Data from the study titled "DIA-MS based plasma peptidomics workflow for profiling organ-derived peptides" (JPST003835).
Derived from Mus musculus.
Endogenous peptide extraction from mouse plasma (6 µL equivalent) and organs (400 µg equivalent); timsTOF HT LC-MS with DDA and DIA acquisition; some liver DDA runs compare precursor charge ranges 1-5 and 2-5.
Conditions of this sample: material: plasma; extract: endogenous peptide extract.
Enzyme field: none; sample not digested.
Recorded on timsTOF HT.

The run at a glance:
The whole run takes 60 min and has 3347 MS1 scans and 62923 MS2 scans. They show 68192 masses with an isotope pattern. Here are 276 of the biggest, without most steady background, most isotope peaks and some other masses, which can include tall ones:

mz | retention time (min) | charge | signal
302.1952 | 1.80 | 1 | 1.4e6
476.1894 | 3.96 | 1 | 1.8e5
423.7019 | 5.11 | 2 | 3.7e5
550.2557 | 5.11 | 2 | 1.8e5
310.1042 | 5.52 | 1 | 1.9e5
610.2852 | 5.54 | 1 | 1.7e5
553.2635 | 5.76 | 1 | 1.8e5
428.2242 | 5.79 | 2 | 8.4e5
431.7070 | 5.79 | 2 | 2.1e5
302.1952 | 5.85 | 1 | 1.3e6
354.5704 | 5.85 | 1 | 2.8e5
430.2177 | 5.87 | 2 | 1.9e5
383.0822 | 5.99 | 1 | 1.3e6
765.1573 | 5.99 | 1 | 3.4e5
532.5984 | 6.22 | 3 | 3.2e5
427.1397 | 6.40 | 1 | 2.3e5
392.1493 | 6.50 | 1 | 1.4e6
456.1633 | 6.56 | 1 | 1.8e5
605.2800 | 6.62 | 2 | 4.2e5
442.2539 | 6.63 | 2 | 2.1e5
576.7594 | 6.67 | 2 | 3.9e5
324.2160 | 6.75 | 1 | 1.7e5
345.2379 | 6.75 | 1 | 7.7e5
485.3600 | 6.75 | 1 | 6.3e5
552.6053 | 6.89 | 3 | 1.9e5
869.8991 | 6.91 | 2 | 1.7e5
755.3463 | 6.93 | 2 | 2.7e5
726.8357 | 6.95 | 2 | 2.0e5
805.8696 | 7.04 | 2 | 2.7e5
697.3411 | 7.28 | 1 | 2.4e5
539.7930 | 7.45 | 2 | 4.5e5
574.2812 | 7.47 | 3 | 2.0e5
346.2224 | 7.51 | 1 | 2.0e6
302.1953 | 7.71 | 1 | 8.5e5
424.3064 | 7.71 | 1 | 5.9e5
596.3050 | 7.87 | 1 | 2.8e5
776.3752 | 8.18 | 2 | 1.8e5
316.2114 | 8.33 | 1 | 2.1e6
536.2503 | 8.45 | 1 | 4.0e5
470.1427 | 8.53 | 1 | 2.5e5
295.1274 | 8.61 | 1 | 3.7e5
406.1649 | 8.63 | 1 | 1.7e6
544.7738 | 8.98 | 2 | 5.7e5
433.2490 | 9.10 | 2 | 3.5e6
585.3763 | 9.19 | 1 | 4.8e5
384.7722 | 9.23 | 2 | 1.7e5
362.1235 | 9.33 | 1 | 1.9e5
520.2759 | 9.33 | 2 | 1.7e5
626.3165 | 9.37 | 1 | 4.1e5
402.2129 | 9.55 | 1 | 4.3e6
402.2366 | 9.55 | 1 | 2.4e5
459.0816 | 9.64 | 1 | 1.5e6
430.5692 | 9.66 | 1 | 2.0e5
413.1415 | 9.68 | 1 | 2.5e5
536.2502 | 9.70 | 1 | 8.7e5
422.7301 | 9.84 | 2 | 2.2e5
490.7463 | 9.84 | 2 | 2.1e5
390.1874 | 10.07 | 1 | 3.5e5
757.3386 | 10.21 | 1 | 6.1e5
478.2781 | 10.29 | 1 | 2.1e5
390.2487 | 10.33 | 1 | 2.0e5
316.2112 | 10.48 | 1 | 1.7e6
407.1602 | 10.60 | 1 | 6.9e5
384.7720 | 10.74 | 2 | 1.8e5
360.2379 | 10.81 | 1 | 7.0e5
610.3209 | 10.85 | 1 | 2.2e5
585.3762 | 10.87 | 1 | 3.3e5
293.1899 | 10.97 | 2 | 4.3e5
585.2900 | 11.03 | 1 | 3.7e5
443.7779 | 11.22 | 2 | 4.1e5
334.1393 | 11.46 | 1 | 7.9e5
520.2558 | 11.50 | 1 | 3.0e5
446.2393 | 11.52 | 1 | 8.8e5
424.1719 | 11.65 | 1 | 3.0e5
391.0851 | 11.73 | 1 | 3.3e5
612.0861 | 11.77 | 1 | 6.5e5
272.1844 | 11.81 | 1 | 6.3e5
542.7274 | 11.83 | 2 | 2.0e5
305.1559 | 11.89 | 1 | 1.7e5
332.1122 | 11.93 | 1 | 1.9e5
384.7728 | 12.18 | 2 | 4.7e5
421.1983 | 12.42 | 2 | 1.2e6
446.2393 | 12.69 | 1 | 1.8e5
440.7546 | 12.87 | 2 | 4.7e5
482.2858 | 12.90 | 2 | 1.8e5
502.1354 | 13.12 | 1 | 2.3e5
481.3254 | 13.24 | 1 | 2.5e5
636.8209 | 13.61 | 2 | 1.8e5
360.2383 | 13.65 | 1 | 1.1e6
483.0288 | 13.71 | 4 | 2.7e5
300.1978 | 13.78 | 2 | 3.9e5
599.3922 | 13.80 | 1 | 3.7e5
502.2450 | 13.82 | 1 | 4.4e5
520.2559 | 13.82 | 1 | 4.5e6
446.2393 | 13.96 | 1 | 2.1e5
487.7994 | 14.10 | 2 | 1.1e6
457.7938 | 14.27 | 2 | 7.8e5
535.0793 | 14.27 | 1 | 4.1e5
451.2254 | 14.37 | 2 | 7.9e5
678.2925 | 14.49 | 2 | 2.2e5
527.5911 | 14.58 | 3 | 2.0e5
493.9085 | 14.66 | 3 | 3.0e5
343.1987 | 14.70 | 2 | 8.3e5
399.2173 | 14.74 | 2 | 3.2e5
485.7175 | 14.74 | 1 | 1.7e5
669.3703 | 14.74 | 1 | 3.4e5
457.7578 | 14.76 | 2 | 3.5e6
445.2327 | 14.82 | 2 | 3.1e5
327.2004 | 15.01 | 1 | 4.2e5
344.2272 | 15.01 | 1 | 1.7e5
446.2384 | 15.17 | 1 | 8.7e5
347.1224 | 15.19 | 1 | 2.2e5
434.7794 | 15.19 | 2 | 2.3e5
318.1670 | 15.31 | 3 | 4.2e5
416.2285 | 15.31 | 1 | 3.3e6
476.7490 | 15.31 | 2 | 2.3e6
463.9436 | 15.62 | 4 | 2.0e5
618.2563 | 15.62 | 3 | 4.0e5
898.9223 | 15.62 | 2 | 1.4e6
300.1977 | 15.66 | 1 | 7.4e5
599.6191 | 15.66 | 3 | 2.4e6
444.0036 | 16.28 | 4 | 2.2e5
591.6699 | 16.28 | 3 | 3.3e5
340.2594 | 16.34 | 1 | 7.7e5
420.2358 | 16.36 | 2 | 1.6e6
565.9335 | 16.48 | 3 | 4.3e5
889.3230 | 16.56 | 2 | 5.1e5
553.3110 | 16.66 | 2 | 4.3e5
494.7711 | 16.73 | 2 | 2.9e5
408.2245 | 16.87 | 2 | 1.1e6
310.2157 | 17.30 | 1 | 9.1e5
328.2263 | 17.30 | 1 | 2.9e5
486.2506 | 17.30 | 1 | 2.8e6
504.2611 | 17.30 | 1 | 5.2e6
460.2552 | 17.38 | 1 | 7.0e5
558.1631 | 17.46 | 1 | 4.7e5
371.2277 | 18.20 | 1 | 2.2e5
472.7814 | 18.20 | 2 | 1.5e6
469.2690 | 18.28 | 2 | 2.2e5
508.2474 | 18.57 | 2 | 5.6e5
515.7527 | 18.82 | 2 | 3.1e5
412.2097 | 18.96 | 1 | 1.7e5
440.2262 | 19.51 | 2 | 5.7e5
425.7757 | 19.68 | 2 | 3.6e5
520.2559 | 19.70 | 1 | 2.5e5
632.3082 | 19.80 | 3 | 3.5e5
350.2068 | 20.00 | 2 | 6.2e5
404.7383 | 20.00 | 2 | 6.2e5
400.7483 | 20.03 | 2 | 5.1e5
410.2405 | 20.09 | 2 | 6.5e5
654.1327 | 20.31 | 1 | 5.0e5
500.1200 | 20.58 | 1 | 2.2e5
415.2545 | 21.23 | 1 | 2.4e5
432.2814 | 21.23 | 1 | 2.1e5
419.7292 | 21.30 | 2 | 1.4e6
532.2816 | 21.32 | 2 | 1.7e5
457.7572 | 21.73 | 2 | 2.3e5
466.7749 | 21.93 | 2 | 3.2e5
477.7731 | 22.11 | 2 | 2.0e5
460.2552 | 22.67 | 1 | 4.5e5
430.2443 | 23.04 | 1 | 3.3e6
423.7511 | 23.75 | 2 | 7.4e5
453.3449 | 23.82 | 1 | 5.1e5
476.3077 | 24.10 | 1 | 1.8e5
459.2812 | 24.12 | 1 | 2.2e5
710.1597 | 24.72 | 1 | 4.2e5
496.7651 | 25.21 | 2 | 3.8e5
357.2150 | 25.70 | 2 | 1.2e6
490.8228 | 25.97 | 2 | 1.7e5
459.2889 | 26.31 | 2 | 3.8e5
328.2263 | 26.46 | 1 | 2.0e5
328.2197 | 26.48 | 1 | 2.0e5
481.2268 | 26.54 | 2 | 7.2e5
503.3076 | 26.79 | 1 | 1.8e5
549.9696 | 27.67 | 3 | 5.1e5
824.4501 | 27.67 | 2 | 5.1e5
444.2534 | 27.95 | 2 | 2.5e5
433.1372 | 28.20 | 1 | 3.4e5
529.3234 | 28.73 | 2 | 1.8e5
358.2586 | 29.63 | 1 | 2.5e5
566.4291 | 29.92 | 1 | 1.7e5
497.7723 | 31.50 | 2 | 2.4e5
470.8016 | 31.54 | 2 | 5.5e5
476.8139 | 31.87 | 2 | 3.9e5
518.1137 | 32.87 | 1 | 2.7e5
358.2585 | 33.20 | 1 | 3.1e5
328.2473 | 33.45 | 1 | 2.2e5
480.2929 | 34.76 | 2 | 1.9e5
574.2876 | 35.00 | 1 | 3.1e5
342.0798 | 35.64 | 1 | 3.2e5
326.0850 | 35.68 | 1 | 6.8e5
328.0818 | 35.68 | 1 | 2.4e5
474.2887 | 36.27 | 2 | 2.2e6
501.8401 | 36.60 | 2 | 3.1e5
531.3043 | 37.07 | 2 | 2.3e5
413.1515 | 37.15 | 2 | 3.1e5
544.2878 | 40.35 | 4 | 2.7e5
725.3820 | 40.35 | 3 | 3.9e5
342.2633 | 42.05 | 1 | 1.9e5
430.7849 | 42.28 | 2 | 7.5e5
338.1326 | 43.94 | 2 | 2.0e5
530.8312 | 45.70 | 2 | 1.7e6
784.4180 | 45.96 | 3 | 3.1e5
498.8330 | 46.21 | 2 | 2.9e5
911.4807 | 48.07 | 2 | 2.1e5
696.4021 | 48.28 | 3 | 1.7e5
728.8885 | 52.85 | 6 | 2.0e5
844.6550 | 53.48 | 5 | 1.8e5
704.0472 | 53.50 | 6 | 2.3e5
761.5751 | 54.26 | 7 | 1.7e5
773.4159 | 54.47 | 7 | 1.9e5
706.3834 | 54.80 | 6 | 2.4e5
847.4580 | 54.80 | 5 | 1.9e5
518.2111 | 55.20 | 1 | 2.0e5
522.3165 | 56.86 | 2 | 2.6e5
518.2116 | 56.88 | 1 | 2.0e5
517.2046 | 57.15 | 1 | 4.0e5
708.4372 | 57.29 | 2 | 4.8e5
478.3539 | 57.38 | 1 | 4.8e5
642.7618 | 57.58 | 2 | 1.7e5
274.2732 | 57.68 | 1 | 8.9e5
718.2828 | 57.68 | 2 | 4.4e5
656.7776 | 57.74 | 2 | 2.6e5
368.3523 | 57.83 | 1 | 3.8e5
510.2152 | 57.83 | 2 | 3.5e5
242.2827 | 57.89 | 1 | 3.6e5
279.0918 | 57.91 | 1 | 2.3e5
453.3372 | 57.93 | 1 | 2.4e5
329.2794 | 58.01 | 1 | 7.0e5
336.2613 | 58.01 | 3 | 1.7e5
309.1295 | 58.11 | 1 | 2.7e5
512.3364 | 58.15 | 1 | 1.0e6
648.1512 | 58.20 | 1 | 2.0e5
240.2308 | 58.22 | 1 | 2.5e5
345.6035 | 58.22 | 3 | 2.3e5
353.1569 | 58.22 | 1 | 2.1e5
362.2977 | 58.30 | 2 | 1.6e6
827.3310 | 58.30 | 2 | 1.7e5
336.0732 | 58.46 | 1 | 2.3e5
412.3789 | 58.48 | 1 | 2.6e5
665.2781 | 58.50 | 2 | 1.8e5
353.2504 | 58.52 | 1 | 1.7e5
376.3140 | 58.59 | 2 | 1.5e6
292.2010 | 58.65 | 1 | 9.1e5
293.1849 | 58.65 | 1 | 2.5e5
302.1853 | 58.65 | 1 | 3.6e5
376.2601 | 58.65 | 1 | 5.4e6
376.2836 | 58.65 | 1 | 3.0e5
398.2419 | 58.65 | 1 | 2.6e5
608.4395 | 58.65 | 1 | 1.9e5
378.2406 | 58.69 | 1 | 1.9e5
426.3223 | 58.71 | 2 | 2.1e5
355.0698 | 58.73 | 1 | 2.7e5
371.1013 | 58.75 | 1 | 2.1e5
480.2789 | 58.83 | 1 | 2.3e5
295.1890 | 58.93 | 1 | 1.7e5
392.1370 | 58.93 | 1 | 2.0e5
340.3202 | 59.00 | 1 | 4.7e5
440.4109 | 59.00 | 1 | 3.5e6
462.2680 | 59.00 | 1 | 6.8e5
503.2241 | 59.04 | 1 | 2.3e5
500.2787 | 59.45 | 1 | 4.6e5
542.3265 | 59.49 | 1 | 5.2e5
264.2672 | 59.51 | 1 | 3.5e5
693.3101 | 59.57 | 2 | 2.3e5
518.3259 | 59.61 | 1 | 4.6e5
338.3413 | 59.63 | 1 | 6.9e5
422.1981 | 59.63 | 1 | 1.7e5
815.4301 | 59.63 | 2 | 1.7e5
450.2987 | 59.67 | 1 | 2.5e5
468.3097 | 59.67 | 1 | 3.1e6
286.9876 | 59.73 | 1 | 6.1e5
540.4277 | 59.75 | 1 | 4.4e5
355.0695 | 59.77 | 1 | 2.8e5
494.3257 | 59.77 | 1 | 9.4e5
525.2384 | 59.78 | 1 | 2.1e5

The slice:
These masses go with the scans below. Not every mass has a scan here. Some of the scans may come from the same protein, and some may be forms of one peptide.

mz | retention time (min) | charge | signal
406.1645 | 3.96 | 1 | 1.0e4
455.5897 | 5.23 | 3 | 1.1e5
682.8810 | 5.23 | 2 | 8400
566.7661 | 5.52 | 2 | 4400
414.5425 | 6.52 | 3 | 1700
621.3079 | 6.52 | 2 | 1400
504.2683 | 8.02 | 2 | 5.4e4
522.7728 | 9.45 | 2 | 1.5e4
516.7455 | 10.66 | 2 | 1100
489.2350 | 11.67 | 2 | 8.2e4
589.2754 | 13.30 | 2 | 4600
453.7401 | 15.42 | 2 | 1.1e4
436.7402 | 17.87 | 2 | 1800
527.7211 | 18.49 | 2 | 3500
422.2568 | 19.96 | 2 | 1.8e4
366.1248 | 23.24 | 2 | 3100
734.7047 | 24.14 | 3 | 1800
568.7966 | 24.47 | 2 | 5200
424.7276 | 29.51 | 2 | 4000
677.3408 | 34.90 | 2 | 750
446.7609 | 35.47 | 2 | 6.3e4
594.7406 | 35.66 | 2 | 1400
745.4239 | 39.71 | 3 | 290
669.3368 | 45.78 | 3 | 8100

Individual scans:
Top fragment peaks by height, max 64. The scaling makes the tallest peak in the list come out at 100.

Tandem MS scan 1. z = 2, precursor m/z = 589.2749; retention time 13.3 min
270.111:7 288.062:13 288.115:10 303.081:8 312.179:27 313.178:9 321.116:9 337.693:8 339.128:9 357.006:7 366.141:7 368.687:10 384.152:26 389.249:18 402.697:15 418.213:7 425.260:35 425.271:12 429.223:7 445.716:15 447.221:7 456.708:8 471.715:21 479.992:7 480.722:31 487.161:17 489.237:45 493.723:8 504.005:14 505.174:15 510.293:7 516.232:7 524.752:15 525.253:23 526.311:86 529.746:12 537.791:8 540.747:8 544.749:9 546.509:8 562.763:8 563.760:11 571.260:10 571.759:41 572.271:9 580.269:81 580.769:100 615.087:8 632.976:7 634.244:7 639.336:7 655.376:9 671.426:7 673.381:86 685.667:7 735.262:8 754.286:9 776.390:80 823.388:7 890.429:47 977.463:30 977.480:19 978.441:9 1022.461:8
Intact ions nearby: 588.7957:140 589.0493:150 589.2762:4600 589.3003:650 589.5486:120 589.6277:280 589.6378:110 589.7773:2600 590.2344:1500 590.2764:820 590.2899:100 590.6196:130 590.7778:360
Assignment: EASNCFTIRH
Match probability: 99%
Protein: Integral membrane protein 2B (Itm2b, O89051)
Ion assignments:
270.11	b3-H2O
288.12	b3
312.18	y2
384.15	b4-H2O
425.26	y3
445.72	y7(2+)
480.72	y8-NH3(2+)
487.16	b5-H2O
489.24	y8(2+)
505.17	b5
516.23	y9-NH3(2+)
524.75	y9(2+)
526.31	y4
580.27	precursor-H2O(2+)
580.77	precursor-NH3(2+)
655.38	y5-H2O
673.38	y5
776.39	y6
890.43	y7
977.46	y8
1022.46	b9

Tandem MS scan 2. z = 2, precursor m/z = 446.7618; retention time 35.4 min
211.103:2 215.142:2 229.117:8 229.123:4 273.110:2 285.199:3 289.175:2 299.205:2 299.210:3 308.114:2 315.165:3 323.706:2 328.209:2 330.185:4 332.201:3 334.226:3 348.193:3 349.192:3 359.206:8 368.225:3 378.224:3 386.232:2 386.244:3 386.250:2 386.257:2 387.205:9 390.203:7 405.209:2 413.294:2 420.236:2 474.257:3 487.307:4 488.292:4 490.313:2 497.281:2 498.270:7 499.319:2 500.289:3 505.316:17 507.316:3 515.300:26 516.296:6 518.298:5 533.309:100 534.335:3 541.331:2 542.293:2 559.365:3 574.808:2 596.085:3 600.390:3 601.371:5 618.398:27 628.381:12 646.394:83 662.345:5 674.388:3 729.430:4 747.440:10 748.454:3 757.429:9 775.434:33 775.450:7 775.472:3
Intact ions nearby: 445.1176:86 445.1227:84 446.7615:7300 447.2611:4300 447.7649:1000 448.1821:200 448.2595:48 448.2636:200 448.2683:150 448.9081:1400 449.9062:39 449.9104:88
Assignment: KGLSFLEV
Match probability: 80%
Protein: Neuroguidin (Ngdn, Q9DB96), if the peptide is right
Ion assignments:
229.12	y2-H2O
299.21	b3
323.71	b6(2+)
330.19	int. LSF-H2O
348.19	int. LSF
368.23	b4-H2O
386.24	b4
390.20	int. FLE
505.32	a5
515.30	b5-H2O
533.31	b5
618.40	a6
628.38	b6-H2O
646.39	b6
747.44	a7
757.43	b7-H2O
775.43	b7

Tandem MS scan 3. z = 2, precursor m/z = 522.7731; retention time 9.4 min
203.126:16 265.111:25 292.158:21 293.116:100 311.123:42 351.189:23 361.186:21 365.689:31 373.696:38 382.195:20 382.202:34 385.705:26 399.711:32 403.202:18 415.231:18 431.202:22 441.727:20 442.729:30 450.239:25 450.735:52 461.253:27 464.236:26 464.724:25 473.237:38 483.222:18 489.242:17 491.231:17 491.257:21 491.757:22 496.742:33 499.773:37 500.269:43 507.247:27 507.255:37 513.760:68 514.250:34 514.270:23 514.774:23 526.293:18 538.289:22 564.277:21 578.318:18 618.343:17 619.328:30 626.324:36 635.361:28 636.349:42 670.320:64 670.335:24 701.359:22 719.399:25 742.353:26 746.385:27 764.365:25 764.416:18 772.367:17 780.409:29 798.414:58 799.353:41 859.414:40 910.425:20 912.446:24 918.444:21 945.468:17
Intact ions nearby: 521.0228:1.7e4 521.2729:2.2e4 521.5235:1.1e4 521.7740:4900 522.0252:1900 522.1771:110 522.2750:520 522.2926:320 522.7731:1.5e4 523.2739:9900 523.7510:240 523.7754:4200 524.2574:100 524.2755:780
Assignment: KGASYKYEV
Match probability: 99%
Protein: BRISC and BRCA1-A complex member 1 (Babam1, Q3UI43)
Ion assignments:
399.71	b7(2+)
450.24	int. ASYK
464.24	b8(2+)
489.24	b5-H2O
507.26	b5
513.76	precursor-H2O(2+)
514.25	precursor-NH3(2+)
538.29	y4
635.36	b6
701.36	y5
780.41	b7-H2O
798.41	b7
859.41	y7
910.43	b8-NH3

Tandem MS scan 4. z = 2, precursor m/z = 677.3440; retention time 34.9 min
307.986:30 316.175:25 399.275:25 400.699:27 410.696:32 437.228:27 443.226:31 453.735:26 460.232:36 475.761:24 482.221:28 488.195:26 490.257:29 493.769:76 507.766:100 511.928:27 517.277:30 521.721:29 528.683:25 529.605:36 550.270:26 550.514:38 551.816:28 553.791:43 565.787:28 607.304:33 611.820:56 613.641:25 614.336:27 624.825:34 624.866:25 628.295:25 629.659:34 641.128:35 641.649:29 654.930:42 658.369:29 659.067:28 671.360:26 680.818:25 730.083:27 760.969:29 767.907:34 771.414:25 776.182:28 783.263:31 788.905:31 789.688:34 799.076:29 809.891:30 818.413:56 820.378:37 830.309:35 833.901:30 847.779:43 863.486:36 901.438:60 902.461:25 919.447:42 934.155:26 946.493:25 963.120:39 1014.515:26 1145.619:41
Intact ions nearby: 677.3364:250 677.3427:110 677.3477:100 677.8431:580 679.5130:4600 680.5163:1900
Assignment: ENKFAVETLICS
Match probability: 40%
Protein: Integral membrane protein 2B (Itm2b, O89051), if the peptide is right
Ion assignments:
400.70	b7-H2O(2+)
460.23	b8(2+)
507.77	b9-H2O(2+)
624.83	b11(2+)
671.36	b6-H2O
818.41	b7
901.44	b8-H2O
919.45	b8
1014.52	b9-H2O
1145.62	b10

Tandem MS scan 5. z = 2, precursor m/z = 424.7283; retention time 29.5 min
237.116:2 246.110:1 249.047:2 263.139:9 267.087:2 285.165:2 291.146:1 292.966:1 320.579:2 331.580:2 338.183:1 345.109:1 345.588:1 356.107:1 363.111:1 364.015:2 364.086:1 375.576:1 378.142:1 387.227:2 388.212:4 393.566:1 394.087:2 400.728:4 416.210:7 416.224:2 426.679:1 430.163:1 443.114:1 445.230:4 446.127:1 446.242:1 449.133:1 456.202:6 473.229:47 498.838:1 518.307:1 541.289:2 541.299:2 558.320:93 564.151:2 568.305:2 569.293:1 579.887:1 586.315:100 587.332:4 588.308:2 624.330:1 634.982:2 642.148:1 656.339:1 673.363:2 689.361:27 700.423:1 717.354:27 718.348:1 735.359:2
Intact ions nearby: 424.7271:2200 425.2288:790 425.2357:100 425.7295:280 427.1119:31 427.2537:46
Assignment: RGAMGIML
Match probability: 99%
Protein: Ras-related protein Rab-10 (Rab10, P61027) (or a close relative)
Ion assignments:
237.12	b5(2+)
263.14	y2
285.17	b3
388.21	a4
416.21	b4
456.20	b5-NH3
473.23	b5
558.32	a6
568.31	b6-H2O
569.29	b6-NH3
586.32	b6
689.36	a7
717.35	b7

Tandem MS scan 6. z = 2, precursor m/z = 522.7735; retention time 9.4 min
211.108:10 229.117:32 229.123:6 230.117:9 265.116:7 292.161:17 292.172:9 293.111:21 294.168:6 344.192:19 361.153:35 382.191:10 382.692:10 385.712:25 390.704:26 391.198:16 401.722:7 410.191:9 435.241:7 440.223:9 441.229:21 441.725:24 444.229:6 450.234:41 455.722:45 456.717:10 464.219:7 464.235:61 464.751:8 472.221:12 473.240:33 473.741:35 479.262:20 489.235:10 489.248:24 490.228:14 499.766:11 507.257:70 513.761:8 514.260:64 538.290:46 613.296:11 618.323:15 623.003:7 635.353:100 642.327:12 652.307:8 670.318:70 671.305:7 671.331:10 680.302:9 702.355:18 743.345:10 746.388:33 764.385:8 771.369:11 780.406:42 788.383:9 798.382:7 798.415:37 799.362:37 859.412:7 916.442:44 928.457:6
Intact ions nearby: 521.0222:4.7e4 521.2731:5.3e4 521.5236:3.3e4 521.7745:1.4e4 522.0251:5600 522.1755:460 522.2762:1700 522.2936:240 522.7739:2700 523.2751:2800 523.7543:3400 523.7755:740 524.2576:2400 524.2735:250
The same precursor as scan 3 and at about the same time. The peaks in common include that scan's b5, b6, b7, b8(2+), y4 and y7.
Assignment: KGASYKYEV
Match probability: 99%
Protein: BRISC and BRCA1-A complex member 1 (Babam1, Q3UI43)
Ion assignments:
229.12	y2-H2O
293.11	int. YE
344.19	b4
390.70	b7-H2O(2+)
391.20	b7-NH3(2+)
410.19	y3
450.23	int. ASYK
455.72	b8-NH3(2+)
464.24	b8(2+)
479.26	a5
489.25	b5-H2O
490.23	b5-NH3
507.26	b5
513.76	precursor-H2O(2+)
514.26	precursor-NH3(2+)
538.29	y4
618.32	b6-NH3
635.35	b6
771.37	y6-NH3
780.41	b7-H2O
788.38	y6
798.42	b7
859.41	y7
916.44	y8

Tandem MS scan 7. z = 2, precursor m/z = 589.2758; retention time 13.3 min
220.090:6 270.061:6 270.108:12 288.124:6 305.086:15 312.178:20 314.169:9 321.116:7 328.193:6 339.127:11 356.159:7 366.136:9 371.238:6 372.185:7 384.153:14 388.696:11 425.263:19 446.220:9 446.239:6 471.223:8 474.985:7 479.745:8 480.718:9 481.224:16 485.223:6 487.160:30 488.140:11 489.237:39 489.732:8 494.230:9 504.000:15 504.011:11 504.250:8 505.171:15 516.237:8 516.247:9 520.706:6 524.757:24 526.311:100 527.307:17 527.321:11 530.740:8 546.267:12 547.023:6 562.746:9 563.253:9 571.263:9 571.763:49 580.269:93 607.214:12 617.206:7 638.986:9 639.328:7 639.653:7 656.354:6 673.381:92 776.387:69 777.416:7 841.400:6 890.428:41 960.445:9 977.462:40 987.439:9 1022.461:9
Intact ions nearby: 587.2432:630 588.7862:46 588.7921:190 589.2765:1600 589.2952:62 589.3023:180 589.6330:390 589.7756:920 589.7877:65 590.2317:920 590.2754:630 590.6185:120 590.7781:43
Same precursor as scan 1 and at about the same time. Recurring here: that scan's y3, y4, y5, y6, y7, y8, y8(2+) and y9(2+).
Assignment: EASNCFTIRH
Match probability: 99%
Protein: Integral membrane protein 2B (Itm2b, O89051)
Ion assignments:
270.11	b3-H2O
288.12	b3
312.18	y2
328.19	y5-H2O(2+)
371.24	int. TIR
384.15	b4-H2O
388.70	y6(2+)
425.26	y3
480.72	y8-NH3(2+)
487.16	b5-H2O
488.14	b5-NH3
489.24	y8(2+)
505.17	b5
516.24	y9-NH3(2+)
524.76	y9(2+)
526.31	y4
580.27	precursor-H2O(2+)
656.35	y5-NH3
673.38	y5
776.39	y6
890.43	y7
960.45	y8-NH3
977.46	y8
1022.46	b9

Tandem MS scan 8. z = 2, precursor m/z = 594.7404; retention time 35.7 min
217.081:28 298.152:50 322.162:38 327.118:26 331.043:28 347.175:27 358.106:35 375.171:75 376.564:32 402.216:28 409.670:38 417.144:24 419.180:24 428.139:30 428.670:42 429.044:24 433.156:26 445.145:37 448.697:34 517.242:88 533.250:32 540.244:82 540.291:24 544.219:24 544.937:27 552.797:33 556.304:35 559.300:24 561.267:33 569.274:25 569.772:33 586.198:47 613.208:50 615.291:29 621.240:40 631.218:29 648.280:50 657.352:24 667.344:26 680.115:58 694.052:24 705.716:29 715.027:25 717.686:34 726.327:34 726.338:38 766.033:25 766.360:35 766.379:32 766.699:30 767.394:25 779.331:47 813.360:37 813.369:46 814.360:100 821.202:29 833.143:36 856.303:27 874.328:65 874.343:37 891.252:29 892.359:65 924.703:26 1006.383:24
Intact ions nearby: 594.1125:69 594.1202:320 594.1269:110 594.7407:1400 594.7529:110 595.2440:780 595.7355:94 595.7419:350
Assignment: EDMSWKDMF
Match probability: 99%
Protein: BRISC and BRCA1-A complex member 1 (Babam1, Q3UI43)
Ion assignments:
217.08	a2
358.11	b3-H2O
445.15	b4-H2O
540.24	y4
631.22	b5-H2O
726.33	y5
813.36	y6
874.34	b7-H2O
892.36	b7
1006.38	b8-NH3

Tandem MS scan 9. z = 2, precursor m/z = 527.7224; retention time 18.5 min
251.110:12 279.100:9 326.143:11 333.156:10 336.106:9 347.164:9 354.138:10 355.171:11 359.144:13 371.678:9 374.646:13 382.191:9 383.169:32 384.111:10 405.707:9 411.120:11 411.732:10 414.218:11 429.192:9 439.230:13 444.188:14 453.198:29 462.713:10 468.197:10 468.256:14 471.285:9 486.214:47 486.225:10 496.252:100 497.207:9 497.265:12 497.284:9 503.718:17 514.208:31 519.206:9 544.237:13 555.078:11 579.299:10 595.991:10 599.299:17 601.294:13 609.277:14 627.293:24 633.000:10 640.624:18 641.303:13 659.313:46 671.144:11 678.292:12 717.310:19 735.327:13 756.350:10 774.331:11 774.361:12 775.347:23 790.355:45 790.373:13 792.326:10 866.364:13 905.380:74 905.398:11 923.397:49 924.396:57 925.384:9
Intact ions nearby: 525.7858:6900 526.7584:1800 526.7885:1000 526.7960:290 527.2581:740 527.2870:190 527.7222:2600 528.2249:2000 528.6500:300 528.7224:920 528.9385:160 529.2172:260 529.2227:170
Assignment: MGSTHIYDM
Match probability: 99%
Protein: Splicing factor 3B subunit 2 (Sf3b2, Q3UJB0)
Ion assignments:
359.14	b4-H2O
383.17	int. GSTH
439.23	int. STHI
444.19	b8-H2O(2+)
453.20	b8(2+)
486.21	a5
514.21	b5
519.21	precursor-NH3(2+)
599.30	a6
609.28	b6-H2O
627.29	b6
678.29	y5
790.36	b7
866.36	y7
905.38	b8
923.40	y8
924.40	y8 M+1

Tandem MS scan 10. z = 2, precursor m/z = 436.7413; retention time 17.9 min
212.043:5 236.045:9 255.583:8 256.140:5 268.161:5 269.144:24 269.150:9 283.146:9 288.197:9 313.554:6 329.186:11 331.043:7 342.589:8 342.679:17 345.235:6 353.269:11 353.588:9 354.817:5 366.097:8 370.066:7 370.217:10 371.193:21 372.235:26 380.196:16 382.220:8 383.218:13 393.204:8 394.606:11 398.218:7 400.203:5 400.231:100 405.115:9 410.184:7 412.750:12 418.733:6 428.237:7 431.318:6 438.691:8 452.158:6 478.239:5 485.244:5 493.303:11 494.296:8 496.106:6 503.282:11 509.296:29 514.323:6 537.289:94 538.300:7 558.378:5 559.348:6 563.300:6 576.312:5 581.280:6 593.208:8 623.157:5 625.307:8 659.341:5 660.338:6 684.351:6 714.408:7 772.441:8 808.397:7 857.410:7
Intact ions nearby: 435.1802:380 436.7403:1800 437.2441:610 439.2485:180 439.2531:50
Assignment: RGSVHFGL
Match probability: 80%
Protein: (E3-independent) E2 ubiquitin-conjugating enzyme UBE2O (Ube2o, Q6ZPJ3), if the peptide is right
Ion assignments:
269.15	b5(2+)
342.68	b6(2+)
371.19	b7(2+)
372.24	a4
382.22	b4-H2O
400.23	b4
509.30	a5
537.29	b5
659.34	y6
684.35	b6

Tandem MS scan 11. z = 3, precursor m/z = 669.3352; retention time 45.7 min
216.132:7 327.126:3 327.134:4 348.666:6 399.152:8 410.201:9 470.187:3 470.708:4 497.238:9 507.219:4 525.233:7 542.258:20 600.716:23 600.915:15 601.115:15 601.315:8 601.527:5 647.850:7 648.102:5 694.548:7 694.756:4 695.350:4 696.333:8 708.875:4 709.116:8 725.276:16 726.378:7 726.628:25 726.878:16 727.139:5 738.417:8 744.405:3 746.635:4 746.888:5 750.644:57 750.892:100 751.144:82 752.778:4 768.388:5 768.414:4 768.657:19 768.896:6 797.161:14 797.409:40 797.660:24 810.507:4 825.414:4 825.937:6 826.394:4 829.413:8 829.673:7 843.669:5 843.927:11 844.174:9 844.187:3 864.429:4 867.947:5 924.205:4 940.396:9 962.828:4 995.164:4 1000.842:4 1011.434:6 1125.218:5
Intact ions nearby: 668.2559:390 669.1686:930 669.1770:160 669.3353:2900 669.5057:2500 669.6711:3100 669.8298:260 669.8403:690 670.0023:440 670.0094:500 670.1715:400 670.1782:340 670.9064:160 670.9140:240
Assignment: unassigned

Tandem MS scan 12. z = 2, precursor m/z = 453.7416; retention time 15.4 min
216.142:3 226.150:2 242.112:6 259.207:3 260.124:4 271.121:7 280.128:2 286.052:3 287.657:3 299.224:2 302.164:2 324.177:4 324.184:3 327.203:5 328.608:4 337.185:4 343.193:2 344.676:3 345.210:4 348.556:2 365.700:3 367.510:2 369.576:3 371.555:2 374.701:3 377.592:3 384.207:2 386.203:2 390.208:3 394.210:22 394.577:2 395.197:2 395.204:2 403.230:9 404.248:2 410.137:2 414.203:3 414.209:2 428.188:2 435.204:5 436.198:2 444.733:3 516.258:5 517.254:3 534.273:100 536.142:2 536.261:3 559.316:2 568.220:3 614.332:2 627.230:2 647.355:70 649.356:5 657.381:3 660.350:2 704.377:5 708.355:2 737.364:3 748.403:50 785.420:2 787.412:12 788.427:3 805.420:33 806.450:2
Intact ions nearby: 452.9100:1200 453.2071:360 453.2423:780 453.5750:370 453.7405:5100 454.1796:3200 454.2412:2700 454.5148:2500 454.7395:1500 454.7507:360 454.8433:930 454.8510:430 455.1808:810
Assignment: TGTIMREV
Match probability: 99%
Protein: Coiled-coil domain-containing protein 22 (Ccdc22, Q9JIG7)
Ion assignments:
242.11	b3-H2O
260.12	b3
324.18	y5(2+)
365.70	y6-H2O(2+)
374.70	y6(2+)
386.20	y3-NH3
394.21	y7-H2O(2+)
395.20	b7(2+)
403.23	y3
444.73	precursor-H2O(2+)
516.26	y4-H2O
534.27	y4
647.36	y5
660.35	b6
748.40	y6
787.41	y7-H2O
805.42	y7

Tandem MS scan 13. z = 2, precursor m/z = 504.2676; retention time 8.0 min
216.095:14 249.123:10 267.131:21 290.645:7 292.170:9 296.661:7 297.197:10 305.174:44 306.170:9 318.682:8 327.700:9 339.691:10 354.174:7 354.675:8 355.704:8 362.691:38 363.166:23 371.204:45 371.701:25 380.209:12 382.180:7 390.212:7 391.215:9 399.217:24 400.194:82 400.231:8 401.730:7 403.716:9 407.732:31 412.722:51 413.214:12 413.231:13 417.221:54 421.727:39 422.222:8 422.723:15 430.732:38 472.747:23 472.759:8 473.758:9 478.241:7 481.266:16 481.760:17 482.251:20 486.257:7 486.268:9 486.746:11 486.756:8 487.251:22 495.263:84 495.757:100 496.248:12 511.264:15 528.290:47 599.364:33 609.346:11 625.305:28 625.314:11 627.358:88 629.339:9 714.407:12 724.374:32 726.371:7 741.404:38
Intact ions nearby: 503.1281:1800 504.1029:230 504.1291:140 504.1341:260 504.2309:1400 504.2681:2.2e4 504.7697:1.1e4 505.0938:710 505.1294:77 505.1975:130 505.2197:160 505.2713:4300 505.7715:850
Assignment: RGADKVNTF
Match probability: 99%
Protein: ATPase GET3 (Get3, O54984)
Ion assignments:
249.12	y2-H2O
267.13	y2
305.17	b6-H2O(2+)
362.69	b7-NH3(2+)
363.17	y3-H2O
371.20	b7(2+)
382.18	b4-H2O
400.19	b4
412.72	b8-H2O(2+)
413.21	b8-NH3(2+)
421.73	b8(2+)
495.26	precursor-H2O(2+)
495.76	precursor-NH3(2+)
511.26	b5-NH3
528.29	b5
599.36	a6
609.35	b6-H2O
627.36	b6
724.37	b7-NH3
741.40	b7

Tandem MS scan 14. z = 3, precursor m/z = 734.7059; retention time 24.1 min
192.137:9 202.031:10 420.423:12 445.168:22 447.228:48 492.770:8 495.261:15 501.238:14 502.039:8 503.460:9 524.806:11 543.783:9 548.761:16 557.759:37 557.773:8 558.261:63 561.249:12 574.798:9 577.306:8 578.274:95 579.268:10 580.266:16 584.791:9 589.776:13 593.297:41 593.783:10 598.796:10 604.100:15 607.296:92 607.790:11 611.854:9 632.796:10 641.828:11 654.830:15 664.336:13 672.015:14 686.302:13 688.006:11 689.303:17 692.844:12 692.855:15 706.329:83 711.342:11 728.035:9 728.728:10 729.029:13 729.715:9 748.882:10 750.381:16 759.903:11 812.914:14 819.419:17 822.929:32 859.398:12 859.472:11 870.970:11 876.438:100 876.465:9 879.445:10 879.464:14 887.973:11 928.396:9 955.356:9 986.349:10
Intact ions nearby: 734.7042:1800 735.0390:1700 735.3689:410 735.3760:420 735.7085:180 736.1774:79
Assignment: SDNQLQEGKNVIGLQMGTNR
Match probability: 99%
Protein: Transgelin-2 (Tagln2, Q9WVA4)
Ion assignments:
445.17	b4
447.23	y4
495.26	y9(2+)
548.76	b10-H2O(2+)
557.76	b10(2+)
558.26	b5
561.25	y5-NH3
578.27	y5
593.30	y11-NH3(2+)
607.30	b11(2+)
654.83	b12-H2O(2+)
686.30	b6
689.30	y6-NH3
706.33	y6
729.03	precursor-NH3(3+)
748.88	b14(2+)
750.38	y14-NH3(2+)
812.91	b15(2+)
819.42	y7
822.93	y15(2+)
859.40	y8-NH3
870.97	y16-NH3(2+)
876.44	y8
879.46	y16(2+)

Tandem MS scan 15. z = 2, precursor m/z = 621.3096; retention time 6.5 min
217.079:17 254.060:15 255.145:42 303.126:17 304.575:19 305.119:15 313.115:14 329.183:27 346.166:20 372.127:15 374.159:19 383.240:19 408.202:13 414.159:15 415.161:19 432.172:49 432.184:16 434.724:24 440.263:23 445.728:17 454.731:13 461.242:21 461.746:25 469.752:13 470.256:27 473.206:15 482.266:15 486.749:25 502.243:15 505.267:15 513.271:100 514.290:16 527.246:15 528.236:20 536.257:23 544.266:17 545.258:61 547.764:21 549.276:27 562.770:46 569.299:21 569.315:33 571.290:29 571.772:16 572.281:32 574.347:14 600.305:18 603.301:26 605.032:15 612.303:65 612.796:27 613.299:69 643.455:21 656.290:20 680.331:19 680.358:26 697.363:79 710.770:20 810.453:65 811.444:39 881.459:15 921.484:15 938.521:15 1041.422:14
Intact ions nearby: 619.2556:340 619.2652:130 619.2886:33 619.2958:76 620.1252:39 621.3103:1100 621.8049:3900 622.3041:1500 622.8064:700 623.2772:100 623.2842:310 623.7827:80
Assignment: TDSQLQEGKHV
Match probability: 99%
Protein: Transgelin (Tagln, P37804)
Ion assignments:
217.08	b2
255.15	y2
329.18	int. SQL
383.24	y3
414.16	b4-H2O
432.17	b4
440.26	y4
461.24	y8-NH3(2+)
469.75	y8(2+)
513.27	y9(2+)
527.25	b5-H2O
528.24	b5-NH3
545.26	b5
562.77	b10(2+)
569.30	y5
612.30	precursor-H2O(2+)
612.80	precursor-NH3(2+)
656.29	b6-NH3
680.33	y6-NH3
697.36	y6
810.45	y7
921.48	y8-NH3
938.52	y8

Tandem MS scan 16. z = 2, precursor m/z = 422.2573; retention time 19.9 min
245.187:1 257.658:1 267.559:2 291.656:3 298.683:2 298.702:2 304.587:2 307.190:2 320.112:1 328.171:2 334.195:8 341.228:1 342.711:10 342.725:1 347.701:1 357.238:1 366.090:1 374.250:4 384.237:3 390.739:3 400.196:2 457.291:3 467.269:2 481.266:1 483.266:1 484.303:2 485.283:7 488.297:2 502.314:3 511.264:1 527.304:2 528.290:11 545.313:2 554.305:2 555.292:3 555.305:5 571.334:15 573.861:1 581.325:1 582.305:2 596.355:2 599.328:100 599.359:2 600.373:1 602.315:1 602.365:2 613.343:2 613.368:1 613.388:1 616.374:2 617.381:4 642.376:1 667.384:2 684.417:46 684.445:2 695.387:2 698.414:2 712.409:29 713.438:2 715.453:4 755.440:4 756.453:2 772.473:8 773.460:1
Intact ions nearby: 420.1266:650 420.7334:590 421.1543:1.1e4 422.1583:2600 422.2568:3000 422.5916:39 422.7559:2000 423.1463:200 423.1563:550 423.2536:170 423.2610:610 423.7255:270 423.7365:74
Assignment: AGVRTNLL
Match probability: 99%
Protein: Kinesin-like protein KIFC3 (Kifc3, O35231)
Ion assignments:
245.19	y2
291.66	b6-NH3(2+)
347.70	b7-H2O(2+)
384.24	b4
457.29	a5
467.27	b5-H2O
485.28	b5
571.33	a6
581.33	b6-H2O
582.31	b6-NH3
599.33	b6
599.36	y5-NH3
616.37	y5
684.42	a7
695.39	b7-NH3
698.41	y6-NH3
712.41	b7
715.45	y6
755.44	y7-NH3
772.47	y7

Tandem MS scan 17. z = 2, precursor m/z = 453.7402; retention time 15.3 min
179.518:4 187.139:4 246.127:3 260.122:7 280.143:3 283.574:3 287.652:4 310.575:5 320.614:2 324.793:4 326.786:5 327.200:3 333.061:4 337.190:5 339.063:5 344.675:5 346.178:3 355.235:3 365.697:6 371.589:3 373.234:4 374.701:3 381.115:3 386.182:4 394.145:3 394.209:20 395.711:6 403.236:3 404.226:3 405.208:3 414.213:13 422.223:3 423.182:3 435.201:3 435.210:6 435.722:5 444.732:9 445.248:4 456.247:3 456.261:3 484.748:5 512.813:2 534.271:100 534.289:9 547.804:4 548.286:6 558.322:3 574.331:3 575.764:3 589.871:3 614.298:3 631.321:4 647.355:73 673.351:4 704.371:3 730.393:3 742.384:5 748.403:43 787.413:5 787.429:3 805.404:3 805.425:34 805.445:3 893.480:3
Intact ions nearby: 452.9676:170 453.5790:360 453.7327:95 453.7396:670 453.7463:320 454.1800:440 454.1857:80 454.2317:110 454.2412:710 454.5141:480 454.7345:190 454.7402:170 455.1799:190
The same precursor as scan 12 and at about the same time. The peaks in common include scan 12's b3, y4, y5, y6, y6(2+) and y7.
Assignment: TGTIMREV
Match probability: 99%
Protein: Coiled-coil domain-containing protein 22 (Ccdc22, Q9JIG7)
Ion assignments:
260.12	b3
346.18	int. TIM
365.70	y6-H2O(2+)
374.70	y6(2+)
394.21	y7-H2O(2+)
444.73	precursor-H2O(2+)
534.27	y4
647.36	y5
730.39	y6-H2O
748.40	y6
787.41	y7-H2O
805.43	y7

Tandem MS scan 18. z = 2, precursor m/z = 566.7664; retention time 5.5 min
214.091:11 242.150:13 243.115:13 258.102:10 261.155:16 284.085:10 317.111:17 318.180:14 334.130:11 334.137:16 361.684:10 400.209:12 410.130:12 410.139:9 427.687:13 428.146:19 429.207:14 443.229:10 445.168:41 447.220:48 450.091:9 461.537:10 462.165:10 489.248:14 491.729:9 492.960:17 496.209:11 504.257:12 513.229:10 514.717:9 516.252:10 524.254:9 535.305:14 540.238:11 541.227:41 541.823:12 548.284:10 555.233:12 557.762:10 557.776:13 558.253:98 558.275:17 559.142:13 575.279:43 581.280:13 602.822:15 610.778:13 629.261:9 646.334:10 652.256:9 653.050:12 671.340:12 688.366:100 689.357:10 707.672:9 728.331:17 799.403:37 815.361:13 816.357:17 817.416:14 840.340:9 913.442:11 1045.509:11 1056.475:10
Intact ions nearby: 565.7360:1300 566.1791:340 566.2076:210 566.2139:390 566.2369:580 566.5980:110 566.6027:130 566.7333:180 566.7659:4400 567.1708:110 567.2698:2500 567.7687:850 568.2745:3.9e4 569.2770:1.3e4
Assignment: SDNQLQEGKN
Match probability: 99%
Protein: Transgelin-2 (Tagln2, Q9WVA4)
Ion assignments:
242.15	int. QL
261.16	y2
317.11	b3
318.18	y3
428.15	b4-NH3
429.21	y4-H2O
443.23	int. QEGK
445.17	b4
447.22	y4
491.73	b9-H2O(2+)
540.24	b5-H2O
541.23	b5-NH3
557.76	precursor-H2O(2+)
558.25	b5
575.28	y5
671.34	y6-NH3
688.37	y6
799.40	y7-NH3
815.36	b7
913.44	y8-NH3
1045.51	y9

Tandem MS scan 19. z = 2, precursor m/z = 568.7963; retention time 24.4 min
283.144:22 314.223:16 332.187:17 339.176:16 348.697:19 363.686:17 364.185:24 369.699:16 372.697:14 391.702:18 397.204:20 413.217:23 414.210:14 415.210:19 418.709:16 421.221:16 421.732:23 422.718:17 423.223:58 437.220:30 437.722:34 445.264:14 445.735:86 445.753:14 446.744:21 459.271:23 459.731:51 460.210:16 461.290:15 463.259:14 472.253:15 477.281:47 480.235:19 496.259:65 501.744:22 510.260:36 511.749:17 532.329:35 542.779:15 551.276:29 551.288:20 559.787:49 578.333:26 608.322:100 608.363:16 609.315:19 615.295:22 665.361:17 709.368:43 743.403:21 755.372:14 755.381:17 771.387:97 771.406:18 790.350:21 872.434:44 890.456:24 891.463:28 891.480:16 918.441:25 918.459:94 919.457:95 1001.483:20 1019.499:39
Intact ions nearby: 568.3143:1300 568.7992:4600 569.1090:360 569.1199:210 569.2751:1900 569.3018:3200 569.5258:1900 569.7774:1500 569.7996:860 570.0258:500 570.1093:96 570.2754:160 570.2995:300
Assignment: KGKYMYFTV
Match probability: 85%
Protein: Pleckstrin homology-like domain family A member 1 (Phlda1, Q62392)
Ion assignments:
314.22	b3
459.27	b4-H2O
459.73	b7(2+)
477.28	b4
501.74	b8-NH3(2+)
510.26	b8(2+)
559.79	precursor-H2O(2+)
608.32	b5
771.39	b6
890.46	a7
918.46	b7
919.46	b7 M+1
1001.48	b8-H2O
1019.50	b8

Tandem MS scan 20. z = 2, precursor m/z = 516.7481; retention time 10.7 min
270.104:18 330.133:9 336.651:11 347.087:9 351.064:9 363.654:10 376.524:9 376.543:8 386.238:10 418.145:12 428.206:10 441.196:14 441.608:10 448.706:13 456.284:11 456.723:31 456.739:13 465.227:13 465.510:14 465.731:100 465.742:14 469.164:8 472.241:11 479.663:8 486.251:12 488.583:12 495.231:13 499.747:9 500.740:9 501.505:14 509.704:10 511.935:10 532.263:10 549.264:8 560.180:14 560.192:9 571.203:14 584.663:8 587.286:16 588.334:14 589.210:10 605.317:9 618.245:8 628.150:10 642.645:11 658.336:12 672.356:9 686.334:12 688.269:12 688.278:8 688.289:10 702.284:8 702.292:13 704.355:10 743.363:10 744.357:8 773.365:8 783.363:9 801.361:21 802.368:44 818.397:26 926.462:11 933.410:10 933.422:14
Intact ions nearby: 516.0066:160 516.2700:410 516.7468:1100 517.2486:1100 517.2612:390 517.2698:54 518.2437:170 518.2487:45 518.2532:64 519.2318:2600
Assignment: VDDDDKIVGG
Match probability: 99%
Protein: Trypsin-4 (Try4, Q9R0T7) (or a close relative)
Ion assignments:
330.13	b3
456.28	y5-NH3
560.18	b5
588.33	y6
686.33	y7-NH3
688.28	b6
773.37	a7
783.36	b7-H2O
801.36	b7
818.40	y8
933.41	y9

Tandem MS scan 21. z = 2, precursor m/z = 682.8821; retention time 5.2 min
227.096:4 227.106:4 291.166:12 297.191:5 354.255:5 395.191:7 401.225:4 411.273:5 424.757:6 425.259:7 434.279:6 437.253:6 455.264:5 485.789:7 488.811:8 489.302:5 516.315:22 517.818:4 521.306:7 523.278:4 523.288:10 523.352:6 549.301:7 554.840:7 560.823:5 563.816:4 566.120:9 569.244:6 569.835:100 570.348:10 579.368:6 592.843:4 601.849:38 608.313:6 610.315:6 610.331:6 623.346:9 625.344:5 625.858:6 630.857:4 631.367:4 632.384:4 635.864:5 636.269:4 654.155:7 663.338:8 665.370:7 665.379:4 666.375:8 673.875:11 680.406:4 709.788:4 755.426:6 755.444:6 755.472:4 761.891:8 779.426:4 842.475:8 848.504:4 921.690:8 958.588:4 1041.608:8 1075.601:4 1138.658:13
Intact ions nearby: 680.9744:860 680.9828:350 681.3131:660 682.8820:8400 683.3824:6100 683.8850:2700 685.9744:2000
Assignment: PEPAKSAPAPKKGS
Match probability: 99%
Protein: Histone H2B type 1-C/E/G (H2bc4, Q6ZWY9) (or a close relative)
Ion assignments:
227.11	b2
291.17	y3
297.19	int. PAK
395.19	b4
411.27	int. PKKG
455.26	int. PAKSA
485.79	y10(2+)
516.32	y5
521.31	y11(2+)
523.29	b5
560.82	y12-H2O(2+)
569.84	y12(2+)
592.84	b12-H2O(2+)
601.85	b12(2+)
610.32	b6
625.34	y13-H2O(2+)
673.88	precursor-H2O(2+)
755.44	y8
842.48	y9
1041.61	y11
1138.66	y12

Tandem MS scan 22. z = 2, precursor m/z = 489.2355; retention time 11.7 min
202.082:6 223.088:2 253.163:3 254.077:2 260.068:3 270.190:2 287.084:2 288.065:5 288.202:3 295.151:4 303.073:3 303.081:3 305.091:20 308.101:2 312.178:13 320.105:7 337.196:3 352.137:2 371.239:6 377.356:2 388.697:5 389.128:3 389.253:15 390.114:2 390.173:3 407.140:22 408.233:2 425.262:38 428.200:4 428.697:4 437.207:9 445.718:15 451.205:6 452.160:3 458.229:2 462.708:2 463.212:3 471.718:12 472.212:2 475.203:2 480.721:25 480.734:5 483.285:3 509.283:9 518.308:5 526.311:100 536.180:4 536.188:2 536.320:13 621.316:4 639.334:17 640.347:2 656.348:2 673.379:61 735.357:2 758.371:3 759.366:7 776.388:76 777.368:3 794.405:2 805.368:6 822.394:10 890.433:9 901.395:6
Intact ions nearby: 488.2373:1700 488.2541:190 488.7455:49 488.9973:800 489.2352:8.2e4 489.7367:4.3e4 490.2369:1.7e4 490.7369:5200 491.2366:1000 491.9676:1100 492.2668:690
Relative to scan 1, this peptide measures about 200.08 Da lighter. The peaks in common include scan 1's y2, y3, y4, y5, y6, y7 and y7(2+). Moved by the same mass: scan 1's b5 to 305.09 (b3 here), b9 to 822.39 (b7 here).
Assignment: SNCFTIRH
Match probability: 99%
Protein: Integral membrane protein 2B (Itm2b, O89051)
Ion assignments:
202.08	b2
287.08	b3-H2O
288.07	b3-NH3
295.15	y2-NH3
305.09	b3
312.18	y2
337.20	y5(2+)
371.24	int. TIR
388.70	y6(2+)
408.23	y3-NH3
425.26	y3
437.21	y7-NH3(2+)
445.72	y7(2+)
452.16	b4
480.72	precursor-NH3(2+)
509.28	y4-NH3
518.31	int. FTIR
526.31	y4
536.18	b5-NH3
656.35	y5-NH3
673.38	y5
758.37	y6-H2O
759.37	y6-NH3
776.39	y6
805.37	b7-NH3
822.39	b7
890.43	y7

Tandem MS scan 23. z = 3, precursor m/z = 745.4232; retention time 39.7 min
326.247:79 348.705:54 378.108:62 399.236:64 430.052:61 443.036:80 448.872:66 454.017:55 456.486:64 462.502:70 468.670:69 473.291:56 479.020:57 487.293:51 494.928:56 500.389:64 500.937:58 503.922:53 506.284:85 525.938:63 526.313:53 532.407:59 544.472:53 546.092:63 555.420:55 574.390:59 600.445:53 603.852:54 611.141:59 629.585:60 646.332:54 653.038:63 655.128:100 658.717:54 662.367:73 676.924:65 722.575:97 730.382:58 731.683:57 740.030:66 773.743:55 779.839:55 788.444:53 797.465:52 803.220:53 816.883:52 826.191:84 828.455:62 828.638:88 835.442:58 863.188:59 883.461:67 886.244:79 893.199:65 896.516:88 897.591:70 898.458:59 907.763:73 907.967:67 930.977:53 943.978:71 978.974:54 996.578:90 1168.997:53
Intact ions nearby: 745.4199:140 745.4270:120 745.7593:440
Assignment: NQSLLSPLKLEVDPNIQAVR
Match probability: 90%
Protein: Keratin, type II cytoskeletal 8 (Krt8, P11679) (or a close relative)
Ion assignments:
399.24	y7(2+)
473.29	y4
506.28	y9(2+)
797.47	y7
896.52	y16(2+)
996.58	y18(2+)

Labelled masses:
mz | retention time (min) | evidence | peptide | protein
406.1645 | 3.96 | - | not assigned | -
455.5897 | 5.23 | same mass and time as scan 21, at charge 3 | PEPAKSAPAPKKGS | H2bc4 (or a close relative)
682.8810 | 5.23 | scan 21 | PEPAKSAPAPKKGS | H2bc4 (or a close relative)
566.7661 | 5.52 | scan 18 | SDNQLQEGKN | Tagln2
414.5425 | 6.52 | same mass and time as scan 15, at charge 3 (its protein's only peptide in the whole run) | TDSQLQEGKHV | Tagln (rests on one peptide)
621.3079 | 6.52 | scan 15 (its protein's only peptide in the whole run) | TDSQLQEGKHV | Tagln (rests on one peptide)
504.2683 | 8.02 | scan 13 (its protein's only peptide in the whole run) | RGADKVNTF | Get3 (rests on one peptide)
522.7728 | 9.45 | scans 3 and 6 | KGASYKYEV | Babam1
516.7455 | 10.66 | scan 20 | VDDDDKIVGG | Try4 (or a close relative)
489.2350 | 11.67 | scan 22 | SNCFTIRH | Itm2b
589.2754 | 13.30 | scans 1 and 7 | EASNCFTIRH | Itm2b
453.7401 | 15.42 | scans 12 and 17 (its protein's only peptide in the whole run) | TGTIMREV | Ccdc22 (rests on one peptide)
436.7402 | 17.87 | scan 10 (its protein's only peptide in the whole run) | RGSVHFGL (uncertain) | Ube2o, if the peptide is right (rests on one peptide)
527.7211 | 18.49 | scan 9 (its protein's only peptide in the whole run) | MGSTHIYDM | Sf3b2 (rests on one peptide)
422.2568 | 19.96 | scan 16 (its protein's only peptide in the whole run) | AGVRTNLL | Kifc3 (rests on one peptide)
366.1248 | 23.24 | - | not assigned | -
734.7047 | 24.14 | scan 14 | SDNQLQEGKNVIGLQMGTNR | Tagln2
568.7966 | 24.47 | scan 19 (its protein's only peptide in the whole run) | KGKYMYFTV | Phlda1 (rests on one peptide)
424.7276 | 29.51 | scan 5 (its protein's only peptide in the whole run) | RGAMGIML | Rab10 (or a close relative) (rests on one peptide)
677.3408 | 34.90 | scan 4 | ENKFAVETLICS (only a guess) | Itm2b, if the peptide is right
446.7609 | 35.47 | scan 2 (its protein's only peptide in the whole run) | KGLSFLEV (uncertain) | Ngdn, if the peptide is right (rests on one peptide)
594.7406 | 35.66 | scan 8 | EDMSWKDMF | Babam1
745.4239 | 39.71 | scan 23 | NQSLLSPLKLEVDPNIQAVR | Krt8 (or a close relative)
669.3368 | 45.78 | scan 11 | not assigned | -

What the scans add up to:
- Scans 1, 7 and 22: 2 peptides of Integral membrane protein 2B (Itm2b, O89051). These scans cover residues 244-253 of its 266 residues. Scan 4 may belong here too.
- Scans 3, 6 and 8: 2 peptides of BRISC and BRCA1-A complex member 1 (Babam1, Q3UI43). These scans cover residues 261-269 and 278-286 of its 333 residues.
- Scans 14 and 18: 2 peptides of Transgelin-2 (Tagln2, Q9WVA4). These scans cover residues 163-182 of its 199 residues.